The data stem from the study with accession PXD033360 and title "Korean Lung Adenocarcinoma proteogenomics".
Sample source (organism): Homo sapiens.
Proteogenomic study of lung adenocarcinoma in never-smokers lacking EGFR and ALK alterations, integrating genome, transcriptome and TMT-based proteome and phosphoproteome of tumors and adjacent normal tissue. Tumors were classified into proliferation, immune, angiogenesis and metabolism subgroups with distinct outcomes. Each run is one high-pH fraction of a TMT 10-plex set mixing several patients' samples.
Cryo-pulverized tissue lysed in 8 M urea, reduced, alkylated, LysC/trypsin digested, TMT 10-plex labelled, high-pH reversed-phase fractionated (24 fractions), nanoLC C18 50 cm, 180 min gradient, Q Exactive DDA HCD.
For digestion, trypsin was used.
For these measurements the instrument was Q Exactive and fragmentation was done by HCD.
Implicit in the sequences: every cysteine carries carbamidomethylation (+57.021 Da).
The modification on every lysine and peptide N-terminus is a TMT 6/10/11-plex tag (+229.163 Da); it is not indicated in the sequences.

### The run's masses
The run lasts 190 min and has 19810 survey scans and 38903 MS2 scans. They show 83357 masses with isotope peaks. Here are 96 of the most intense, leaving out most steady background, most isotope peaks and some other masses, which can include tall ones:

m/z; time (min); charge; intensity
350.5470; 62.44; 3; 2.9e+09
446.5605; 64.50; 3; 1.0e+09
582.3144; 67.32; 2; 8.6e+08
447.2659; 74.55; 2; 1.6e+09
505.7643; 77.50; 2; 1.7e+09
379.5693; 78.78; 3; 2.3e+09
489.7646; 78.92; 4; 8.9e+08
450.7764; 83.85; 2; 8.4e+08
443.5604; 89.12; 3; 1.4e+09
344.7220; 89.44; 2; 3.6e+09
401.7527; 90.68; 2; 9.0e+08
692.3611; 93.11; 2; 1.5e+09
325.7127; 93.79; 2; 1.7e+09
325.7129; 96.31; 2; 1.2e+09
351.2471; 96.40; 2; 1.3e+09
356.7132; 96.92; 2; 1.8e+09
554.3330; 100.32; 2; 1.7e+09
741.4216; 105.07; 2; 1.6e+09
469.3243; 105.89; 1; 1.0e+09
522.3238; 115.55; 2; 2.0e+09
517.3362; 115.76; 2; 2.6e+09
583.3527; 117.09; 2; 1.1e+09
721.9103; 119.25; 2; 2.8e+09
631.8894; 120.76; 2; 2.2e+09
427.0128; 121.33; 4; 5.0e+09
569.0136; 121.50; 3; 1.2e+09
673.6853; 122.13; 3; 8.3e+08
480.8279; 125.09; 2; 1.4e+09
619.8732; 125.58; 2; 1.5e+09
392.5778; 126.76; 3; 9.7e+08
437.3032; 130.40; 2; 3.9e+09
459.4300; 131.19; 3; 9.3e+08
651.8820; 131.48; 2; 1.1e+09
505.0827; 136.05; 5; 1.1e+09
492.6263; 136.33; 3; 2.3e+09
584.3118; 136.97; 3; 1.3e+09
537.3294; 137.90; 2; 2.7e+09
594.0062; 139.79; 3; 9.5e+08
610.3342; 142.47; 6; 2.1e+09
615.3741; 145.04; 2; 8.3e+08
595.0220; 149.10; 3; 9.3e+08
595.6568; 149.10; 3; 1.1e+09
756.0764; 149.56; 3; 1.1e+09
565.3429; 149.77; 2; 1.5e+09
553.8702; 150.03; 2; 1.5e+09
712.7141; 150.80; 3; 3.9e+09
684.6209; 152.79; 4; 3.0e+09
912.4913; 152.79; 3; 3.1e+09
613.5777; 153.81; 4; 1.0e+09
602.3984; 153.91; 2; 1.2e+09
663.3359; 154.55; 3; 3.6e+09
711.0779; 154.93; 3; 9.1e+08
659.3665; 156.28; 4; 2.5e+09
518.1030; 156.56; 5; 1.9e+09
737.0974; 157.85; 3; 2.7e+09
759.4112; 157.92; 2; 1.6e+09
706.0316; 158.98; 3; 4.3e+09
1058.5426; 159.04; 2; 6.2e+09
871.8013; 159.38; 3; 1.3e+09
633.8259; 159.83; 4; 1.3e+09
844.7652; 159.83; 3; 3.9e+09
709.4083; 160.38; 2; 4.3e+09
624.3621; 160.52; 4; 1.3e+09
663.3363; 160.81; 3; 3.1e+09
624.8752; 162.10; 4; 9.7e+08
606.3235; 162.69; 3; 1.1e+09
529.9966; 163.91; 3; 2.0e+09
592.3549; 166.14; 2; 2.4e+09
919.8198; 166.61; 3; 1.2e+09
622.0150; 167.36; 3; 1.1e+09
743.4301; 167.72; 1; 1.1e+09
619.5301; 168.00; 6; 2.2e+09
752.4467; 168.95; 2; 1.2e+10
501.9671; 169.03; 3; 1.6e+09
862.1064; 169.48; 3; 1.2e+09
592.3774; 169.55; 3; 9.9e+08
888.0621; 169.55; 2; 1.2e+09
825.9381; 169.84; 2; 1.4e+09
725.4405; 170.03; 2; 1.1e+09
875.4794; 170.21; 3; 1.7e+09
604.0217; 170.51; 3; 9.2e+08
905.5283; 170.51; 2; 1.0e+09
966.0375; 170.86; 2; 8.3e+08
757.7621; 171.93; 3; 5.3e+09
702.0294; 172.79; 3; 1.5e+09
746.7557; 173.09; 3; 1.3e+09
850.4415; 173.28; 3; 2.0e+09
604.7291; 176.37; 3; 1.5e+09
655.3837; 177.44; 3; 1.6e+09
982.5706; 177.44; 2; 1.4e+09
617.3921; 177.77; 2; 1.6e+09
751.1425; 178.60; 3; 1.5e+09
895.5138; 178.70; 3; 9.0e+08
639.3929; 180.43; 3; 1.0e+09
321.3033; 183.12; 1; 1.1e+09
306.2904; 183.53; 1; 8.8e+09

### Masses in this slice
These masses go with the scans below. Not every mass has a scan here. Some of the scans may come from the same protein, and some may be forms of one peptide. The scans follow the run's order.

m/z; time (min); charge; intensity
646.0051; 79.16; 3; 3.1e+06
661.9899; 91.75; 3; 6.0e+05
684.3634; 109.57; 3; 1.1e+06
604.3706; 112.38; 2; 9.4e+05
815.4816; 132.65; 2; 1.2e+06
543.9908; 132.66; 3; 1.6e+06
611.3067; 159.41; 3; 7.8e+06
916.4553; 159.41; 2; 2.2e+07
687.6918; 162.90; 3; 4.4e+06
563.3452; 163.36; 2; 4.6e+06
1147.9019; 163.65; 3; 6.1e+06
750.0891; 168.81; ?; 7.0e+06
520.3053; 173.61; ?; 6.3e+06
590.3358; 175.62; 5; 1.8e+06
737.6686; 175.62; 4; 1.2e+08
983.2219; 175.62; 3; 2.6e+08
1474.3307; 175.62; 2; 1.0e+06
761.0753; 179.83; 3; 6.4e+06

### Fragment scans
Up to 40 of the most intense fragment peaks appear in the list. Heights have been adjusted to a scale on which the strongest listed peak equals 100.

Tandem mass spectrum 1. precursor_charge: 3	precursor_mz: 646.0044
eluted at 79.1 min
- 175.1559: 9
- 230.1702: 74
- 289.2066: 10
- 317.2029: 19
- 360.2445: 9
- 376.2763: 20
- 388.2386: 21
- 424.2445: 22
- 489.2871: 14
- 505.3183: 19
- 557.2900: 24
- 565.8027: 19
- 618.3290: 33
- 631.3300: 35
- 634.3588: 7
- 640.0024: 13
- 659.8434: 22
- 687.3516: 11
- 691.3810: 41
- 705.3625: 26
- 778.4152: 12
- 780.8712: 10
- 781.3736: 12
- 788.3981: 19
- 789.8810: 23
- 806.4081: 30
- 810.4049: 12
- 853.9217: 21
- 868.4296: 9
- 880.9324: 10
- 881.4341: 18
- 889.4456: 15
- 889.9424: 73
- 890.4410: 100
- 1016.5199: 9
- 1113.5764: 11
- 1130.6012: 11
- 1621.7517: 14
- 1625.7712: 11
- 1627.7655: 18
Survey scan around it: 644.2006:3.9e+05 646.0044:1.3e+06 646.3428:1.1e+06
Putative IDs:
* SATESTPGERGEEK | 0.99
Protein: Chromodomain-helicase-DNA-binding protein 3 (CHD3, Q12873)
Assigned peaks:
ion	m/z
tag ion	230.1702
a1	289.2066
b1	317.2029
a2	360.2445
y1	376.2763
b2	388.2386
y5++	424.2445
b3	489.2871
y2	505.3183
y8-NH3++	557.2900
y8++	565.8027
b4	618.3290
y3	634.3588
precursor-H2O+++	640.0024
y10++	659.8434
b5-H2O	687.3516
y4	691.3810
b5	705.3625
a6	778.4152
b13++	780.8712
b13++ isotope	781.3736
b6-H2O	788.3981
b6	806.4081
y13++	810.4049
y7-NH3	1016.5199
y8-NH3	1113.5764
y8	1130.6012

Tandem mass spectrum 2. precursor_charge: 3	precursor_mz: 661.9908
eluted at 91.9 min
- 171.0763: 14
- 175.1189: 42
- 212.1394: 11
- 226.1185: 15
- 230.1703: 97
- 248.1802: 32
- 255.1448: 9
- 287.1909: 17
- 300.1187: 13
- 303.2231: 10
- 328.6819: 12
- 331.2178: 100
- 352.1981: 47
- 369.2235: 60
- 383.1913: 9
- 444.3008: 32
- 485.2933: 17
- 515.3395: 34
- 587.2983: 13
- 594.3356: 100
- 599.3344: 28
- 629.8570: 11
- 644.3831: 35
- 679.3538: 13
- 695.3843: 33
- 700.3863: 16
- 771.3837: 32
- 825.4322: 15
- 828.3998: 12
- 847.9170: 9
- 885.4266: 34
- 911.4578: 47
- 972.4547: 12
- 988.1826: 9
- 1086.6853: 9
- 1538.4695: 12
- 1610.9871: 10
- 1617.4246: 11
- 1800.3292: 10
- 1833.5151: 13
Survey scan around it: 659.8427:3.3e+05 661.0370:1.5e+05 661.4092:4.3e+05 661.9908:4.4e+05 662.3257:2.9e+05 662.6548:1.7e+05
Putative IDs:
* TPGNGDGGSTSETPQPPR | 0.99
Protein: Isoform 2 of Mortality factor 4-like protein 1 (MORF4L1, Q9UBU8-2) (or a close relative)
Assigned peaks:
ion	m/z
y1	175.1189
PQ internal	226.1185
tag ion	230.1703
y2-NH3	255.1448
a1	303.2231
b1	331.2178
y3-NH3	352.1981
y3	369.2235
b3	485.2933
y5	594.3356
b4	599.3344
y6	695.3843
b6	771.3837
b7	828.3998
b8	885.4266
y8	911.4578
b9	972.4547

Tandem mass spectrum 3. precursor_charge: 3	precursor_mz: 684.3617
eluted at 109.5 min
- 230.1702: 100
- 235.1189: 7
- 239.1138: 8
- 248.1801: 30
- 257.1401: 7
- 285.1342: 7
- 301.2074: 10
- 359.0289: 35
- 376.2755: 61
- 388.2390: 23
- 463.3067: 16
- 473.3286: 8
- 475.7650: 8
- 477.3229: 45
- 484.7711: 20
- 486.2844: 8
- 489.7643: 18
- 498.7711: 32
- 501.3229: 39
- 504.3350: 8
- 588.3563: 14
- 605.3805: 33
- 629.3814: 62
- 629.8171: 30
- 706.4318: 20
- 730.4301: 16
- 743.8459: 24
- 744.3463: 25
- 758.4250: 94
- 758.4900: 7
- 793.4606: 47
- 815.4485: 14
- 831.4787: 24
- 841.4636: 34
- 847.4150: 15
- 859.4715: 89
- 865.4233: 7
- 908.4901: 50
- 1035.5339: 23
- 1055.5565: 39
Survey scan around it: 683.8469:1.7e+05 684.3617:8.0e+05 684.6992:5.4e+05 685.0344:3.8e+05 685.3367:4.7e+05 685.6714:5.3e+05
Putative IDs:
* ASLQETHFDSTQTK | 0.99
Protein: UBX domain-containing protein 7 (UBXN7, O94888)
Assigned peaks:
ion	m/z
tag ion	230.1702
TH internal	239.1138
HF-CO internal	257.1401
HF internal	285.1342
b1	301.2074
y1	376.2755
b2	388.2390
a3	473.3286
y2	477.3229
b7-H2O++	489.7643
b7++	498.7711
b3	501.3229
y3-NH3	588.3563
y3	605.3805
b4	629.3814
b9++	629.8171
y4	706.4318
a5	730.4301
b5	758.4250
y5	793.4606
a6	831.4787
b6-H2O	841.4636
b6	859.4715
y6	908.4901
y7	1055.5565

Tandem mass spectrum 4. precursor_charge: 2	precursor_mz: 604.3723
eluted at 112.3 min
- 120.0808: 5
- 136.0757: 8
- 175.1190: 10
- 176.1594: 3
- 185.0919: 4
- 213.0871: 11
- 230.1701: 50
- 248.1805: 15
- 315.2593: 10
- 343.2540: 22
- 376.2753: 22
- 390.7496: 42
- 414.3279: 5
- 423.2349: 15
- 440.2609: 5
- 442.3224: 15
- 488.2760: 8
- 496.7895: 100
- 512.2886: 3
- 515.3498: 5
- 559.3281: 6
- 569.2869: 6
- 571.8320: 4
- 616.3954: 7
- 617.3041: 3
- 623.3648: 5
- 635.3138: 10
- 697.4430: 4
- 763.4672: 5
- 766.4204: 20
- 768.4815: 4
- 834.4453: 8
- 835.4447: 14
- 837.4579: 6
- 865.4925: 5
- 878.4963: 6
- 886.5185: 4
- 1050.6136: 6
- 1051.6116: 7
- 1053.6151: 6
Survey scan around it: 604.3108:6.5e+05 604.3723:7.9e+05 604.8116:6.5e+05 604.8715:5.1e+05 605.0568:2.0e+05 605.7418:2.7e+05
Putative IDs:
* LVPASAPPAR | 0.99
Protein: Ribosomal oxygenase 1 (RIOX1, Q9H6W3)
Assigned peaks:
ion	m/z
y1	175.1190
tag ion	230.1701
a1	315.2593
b1	343.2540
a2	414.3279
y4-NH3	423.2349
y4	440.2609
b2	442.3224
b5	697.4430
y8	766.4204
b6	768.4815
y9	865.4925

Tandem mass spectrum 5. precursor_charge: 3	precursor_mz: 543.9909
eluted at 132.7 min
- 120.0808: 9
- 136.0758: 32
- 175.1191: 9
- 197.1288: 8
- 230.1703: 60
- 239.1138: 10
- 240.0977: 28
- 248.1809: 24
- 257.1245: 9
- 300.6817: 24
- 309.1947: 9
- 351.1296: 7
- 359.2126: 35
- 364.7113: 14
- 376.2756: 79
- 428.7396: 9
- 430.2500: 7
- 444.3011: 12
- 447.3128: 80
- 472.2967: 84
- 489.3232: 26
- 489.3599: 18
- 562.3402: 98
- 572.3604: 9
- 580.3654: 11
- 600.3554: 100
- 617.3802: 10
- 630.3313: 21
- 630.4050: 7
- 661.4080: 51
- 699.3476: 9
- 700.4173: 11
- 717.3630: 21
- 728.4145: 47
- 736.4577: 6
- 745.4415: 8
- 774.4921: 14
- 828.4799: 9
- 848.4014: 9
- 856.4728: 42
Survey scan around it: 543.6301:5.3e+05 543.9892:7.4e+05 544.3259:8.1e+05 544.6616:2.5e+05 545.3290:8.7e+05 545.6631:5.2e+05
Putative IDs:
* ELQQQLVDAK | 0.99
Protein: Gamma-taxilin (TXLNG, Q9NUQ3)
Assigned peaks:
ion	m/z
tag ion	230.1703
QQ internal	257.1245
b1	359.2126
y1	376.2756
a2	444.3011
y2	447.3128
b2	472.2967
y3	562.3402
a3	572.3604
b3	600.3554
y4	661.4080
a4	700.4173
b4	728.4145
y5	774.4921
a5	828.4799
b5	856.4728

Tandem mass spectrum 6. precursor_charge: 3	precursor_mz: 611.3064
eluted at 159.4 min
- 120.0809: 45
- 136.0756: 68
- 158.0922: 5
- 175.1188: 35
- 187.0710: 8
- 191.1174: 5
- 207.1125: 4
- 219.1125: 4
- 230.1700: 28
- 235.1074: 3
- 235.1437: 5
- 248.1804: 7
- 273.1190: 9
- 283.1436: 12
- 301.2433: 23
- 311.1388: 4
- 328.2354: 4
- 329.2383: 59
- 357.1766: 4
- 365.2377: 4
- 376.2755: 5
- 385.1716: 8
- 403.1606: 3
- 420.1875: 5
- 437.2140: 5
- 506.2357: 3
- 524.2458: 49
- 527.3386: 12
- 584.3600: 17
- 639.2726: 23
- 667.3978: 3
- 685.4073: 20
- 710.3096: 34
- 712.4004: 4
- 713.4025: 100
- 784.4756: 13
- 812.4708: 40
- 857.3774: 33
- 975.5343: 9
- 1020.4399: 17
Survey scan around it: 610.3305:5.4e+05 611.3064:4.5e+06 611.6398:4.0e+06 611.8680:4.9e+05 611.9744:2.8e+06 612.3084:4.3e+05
Putative IDs:
* VPTGEVYFADSFDR | 0.99
Protein: Calnexin (CANX, P27824)
Assigned peaks:
ion	m/z
imm. F	120.0809
imm. Y	136.0756
y1-NH3	158.0922
y1	175.1188
GE internal	187.0710
SF-CO internal	207.1125
y3++	219.1125
tag ion	230.1700
SF internal	235.1074
y2-NH3	273.1190
YF-CO internal	283.1436
a1	301.2433
YF internal	311.1388
b1	329.2383
PTGE internal	385.1716
y3-NH3	420.1875
y3	437.2140
y4-H2O	506.2357
y4	524.2458
b3	527.3386
b4	584.3600
y5	639.2726
a5	685.4073
y6	710.3096
b5	713.4025
a6	784.4756
b6	812.4708
y7	857.3774
b7	975.5343
y8	1020.4399

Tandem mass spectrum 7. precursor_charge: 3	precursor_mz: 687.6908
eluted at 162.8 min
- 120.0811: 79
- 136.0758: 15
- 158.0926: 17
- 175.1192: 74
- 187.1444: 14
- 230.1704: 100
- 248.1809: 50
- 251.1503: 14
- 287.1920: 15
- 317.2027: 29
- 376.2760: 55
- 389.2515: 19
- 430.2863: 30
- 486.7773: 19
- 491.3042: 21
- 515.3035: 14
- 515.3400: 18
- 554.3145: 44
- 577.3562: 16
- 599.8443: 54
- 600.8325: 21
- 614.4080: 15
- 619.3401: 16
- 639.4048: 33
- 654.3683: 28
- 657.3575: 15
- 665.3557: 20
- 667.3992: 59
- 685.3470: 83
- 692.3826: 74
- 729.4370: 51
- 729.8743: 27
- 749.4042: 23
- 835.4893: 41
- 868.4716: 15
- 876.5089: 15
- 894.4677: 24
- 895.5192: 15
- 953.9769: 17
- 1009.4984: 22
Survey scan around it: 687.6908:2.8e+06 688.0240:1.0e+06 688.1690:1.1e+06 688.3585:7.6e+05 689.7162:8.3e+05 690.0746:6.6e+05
Putative IDs:
* SIFDGFRDFQTETIR | 0.99
Protein: UBX domain-containing protein 7 (UBXN7, O94888)
Assigned peaks:
ion	m/z
imm. F	120.0811
y1-NH3	158.0926
y1	175.1192
tag ion	230.1704
b1	317.2027
y3	389.2515
b2	430.2863
b3	577.3562
y5	619.3401
y11++	685.3470
b4	692.3826
b5	749.4042
y7	894.4677
y8	1009.4984

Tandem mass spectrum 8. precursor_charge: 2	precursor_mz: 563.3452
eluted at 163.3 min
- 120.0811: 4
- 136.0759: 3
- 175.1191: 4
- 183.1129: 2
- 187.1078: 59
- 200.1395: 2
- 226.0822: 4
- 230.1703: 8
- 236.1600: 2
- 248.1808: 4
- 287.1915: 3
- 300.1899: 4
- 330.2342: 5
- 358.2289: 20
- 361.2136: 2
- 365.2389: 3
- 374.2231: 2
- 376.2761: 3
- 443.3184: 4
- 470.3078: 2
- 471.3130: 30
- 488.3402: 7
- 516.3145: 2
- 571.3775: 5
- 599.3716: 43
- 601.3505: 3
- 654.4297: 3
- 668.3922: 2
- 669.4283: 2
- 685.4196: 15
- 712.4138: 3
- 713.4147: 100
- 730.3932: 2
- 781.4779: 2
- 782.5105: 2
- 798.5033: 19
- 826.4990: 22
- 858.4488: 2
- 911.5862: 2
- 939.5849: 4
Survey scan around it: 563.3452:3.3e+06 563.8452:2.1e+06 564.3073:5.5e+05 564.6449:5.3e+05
Putative IDs:
* GALQNIIPA | 0.99
Protein: Glyceraldehyde-3-phosphate dehydrogenase (GAPDH, P04406)
Assigned peaks:
ion	m/z
y2	187.1078
tag ion	230.1703
b1	287.1915
y3	300.1899
a2	330.2342
b2	358.2289
a3	443.3184
b3	471.3130
a4	571.3775
b4	599.3716
a5	685.4196
b5	713.4147
a6	798.5033
b6	826.4990
a7	911.5862
b7	939.5849

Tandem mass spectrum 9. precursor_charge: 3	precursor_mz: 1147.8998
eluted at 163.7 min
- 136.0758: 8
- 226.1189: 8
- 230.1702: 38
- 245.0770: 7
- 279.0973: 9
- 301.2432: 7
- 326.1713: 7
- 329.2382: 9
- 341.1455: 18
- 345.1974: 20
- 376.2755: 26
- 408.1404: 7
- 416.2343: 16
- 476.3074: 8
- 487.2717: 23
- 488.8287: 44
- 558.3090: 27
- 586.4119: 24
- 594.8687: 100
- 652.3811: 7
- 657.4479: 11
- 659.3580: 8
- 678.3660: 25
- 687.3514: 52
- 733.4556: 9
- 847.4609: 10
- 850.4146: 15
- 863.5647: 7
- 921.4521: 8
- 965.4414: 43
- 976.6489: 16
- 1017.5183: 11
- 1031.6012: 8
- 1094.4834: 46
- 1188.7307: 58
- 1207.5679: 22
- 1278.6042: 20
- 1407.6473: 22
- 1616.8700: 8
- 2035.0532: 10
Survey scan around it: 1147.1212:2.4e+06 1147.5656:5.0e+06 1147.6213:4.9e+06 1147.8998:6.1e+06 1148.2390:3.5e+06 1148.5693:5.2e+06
Putative IDs:
* DAAAEYDELAEPQDFQDDPDIIAFRK with an M+1 precursor | 0.98
Protein: Dynactin subunit 4 (DCTN4, Q9UJW0)
Assigned peaks:
ion	m/z
imm. Y	136.0758
PQ internal	226.1189
tag ion	230.1702
DE internal	245.0770
YD internal	279.0973
PDI internal	326.1713
PQD internal	341.1455
b1	345.1974
y1	376.2755
EYD internal	408.1404
b2	416.2343
b3	487.2717
y6++	488.8287
b4	558.3090
y8++	594.8687
y9++	652.3811
a5	659.3580
b5	687.3514
y4-NH3	733.4556
y12++	847.4609
b6	850.4146
y5	863.5647
b7	965.4414
y6	976.6489
b8	1094.4834
y8	1188.7307
b9	1207.5679
b10	1278.6042
b11	1407.6473

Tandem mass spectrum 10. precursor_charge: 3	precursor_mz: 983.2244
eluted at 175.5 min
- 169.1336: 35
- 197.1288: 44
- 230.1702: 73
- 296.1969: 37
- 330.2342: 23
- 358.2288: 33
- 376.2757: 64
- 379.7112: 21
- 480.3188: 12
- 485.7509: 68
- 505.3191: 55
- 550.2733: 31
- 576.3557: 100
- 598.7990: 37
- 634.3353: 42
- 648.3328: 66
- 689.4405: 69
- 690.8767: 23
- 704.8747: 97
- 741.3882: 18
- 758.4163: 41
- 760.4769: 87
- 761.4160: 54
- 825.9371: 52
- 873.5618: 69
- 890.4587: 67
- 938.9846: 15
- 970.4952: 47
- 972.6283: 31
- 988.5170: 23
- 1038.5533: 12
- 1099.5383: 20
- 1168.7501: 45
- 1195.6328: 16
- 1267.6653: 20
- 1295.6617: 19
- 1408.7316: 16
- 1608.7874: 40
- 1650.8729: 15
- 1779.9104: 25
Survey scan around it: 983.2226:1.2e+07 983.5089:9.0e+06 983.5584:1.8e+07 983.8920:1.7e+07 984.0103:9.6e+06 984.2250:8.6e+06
Putative IDs:
* AWRDPDEPVLLEEPVVLALAEK | 0.99
Protein: Aldo-keto reductase family 1 member A1 (AKR1A1, P14550)
Assigned peaks:
ion	m/z
PV-CO internal	169.1336
PV internal	197.1288
tag ion	230.1702
PVV internal	296.1969
y1	376.2757
b4++	379.7112
PVVLA internal	480.3188
b6++	485.7509
y2	505.3191
b7++	550.2733
y3	576.3557
b8++	598.7990
b9++	648.3328
y4	689.4405
b10++	704.8747
b4-NH3	741.3882
b4	758.4163
y5	760.4769
b11++	761.4160
b12++	825.9371
y6	873.5618
b13++	890.4587
b14++	938.9846
b6	970.4952
y7	972.6283
b15++	988.5170
b7	1099.5383
y9	1168.7501
a9	1267.6653
b9	1295.6617
b10	1408.7316
b12	1650.8729
b13	1779.9104

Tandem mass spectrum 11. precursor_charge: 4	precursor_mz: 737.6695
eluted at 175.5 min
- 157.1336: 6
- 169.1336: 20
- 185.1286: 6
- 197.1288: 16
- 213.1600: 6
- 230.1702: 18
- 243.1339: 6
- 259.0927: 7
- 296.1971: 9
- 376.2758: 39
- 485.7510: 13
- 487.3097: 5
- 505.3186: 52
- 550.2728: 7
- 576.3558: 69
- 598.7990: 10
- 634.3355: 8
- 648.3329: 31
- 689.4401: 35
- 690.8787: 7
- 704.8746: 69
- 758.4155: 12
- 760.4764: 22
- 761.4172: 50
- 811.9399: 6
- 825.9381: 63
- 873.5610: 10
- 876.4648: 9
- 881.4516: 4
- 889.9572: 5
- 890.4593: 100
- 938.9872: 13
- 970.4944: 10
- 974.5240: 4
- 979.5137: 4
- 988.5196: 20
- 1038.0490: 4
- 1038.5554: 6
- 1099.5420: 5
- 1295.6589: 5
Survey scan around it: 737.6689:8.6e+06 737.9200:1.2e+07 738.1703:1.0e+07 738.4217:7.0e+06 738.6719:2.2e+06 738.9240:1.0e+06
The same neutral mass as scan 10, in a different charge state and at about the same time. The peaks in common include that scan's b14++, b15++, y1, y2, y3, y4, y5 and y6.
Putative IDs:
* AWRDPDEPVLLEEPVVLALAEK | 0.99
Protein: Aldo-keto reductase family 1 member A1 (AKR1A1, P14550)
Assigned peaks:
ion	m/z
LA-CO internal	157.1336
PV-CO internal	169.1336
LA internal	185.1286
PV internal	197.1288
VL internal	213.1600
tag ion	230.1702
LE internal	243.1339
EE internal	259.0927
PVV internal	296.1971
y1	376.2758
b6++	485.7510
y2-H2O	487.3097
y2	505.3186
b7++	550.2728
y3	576.3558
b8++	598.7990
b9++	648.3329
y4	689.4401
b10++	704.8746
b4	758.4155
y5	760.4764
b11++	761.4172
b12++	825.9381
y6	873.5610
b13-H2O++	881.4516
b13++	890.4593
b14++	938.9872
b6	970.4944
b15-H2O++	979.5137
b15++	988.5196
b16++	1038.0490
b16++ isotope	1038.5554
b7	1099.5420
b9	1295.6589

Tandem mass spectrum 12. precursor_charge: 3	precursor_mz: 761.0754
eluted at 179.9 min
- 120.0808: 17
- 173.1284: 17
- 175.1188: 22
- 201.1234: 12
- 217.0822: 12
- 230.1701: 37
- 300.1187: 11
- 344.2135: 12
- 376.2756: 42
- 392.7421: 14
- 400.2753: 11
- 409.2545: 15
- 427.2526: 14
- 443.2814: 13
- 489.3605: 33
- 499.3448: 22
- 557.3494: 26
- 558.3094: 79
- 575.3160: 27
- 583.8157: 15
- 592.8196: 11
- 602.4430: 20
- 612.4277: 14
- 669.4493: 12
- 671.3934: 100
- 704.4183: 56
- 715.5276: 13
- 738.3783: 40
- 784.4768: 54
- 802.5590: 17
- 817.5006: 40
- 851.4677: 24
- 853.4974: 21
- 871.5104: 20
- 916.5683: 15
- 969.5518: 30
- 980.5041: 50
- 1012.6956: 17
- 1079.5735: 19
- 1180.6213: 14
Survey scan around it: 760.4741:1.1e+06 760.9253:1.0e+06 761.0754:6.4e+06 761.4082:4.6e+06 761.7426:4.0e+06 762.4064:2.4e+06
Putative IDs:
* NVDLISETTVELYSLAER | 0.99
Protein: Protein kinase C theta type (PRKCQ, Q04759)
Assigned peaks:
ion	m/z
IS-CO internal	173.1284
y1	175.1188
IS internal	201.1234
SE internal	217.0822
tag ion	230.1701
b1	344.2135
b2	443.2814
b3	558.3094
y5	575.3160
b4	671.3934
y6	738.3783
b5	784.4768
y7	851.4677
b6-H2O	853.4974
b6	871.5104
y8	980.5041
y9	1079.5735
y10	1180.6213

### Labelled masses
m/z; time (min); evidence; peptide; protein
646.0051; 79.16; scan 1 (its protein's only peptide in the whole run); SATESTPGERGEEK; CHD3 (rests on one peptide)
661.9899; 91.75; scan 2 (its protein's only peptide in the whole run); TPGNGDGGSTSETPQPPR; MORF4L1 (or a close relative) (rests on one peptide)
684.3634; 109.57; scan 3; ASLQETHFDSTQTK; UBXN7
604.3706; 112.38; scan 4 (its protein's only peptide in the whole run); LVPASAPPAR; RIOX1 (rests on one peptide)
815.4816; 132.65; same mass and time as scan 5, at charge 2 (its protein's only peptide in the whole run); ELQQQLVDAK; TXLNG (rests on one peptide)
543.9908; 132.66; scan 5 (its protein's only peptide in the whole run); ELQQQLVDAK; TXLNG (rests on one peptide)
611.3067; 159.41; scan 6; VPTGEVYFADSFDR; CANX
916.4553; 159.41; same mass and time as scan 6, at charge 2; VPTGEVYFADSFDR; CANX
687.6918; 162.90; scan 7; SIFDGFRDFQTETIR; UBXN7
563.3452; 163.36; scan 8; GALQNIIPA; GAPDH
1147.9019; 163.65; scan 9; DAAAEYDELAEPQDFQDDPDIIAFRK with an M+1 precursor; DCTN4
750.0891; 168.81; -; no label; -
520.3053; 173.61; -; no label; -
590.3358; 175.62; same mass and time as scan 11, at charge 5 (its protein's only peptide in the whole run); AWRDPDEPVLLEEPVVLALAEK; AKR1A1 (rests on one peptide)
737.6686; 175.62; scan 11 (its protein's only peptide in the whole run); AWRDPDEPVLLEEPVVLALAEK; AKR1A1 (rests on one peptide)
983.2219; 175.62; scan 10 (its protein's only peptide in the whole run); AWRDPDEPVLLEEPVVLALAEK; AKR1A1 (rests on one peptide)
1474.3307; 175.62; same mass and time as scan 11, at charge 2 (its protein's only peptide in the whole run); AWRDPDEPVLLEEPVVLALAEK; AKR1A1 (rests on one peptide)
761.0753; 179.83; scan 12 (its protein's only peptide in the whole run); NVDLISETTVELYSLAER; PRKCQ (rests on one peptide)

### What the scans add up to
- Scans 3 and 7: 2 peptides of UBX domain-containing protein 7 (UBXN7, O94888). These scans cover residues 106-120 and 296-309 of its 489 residues.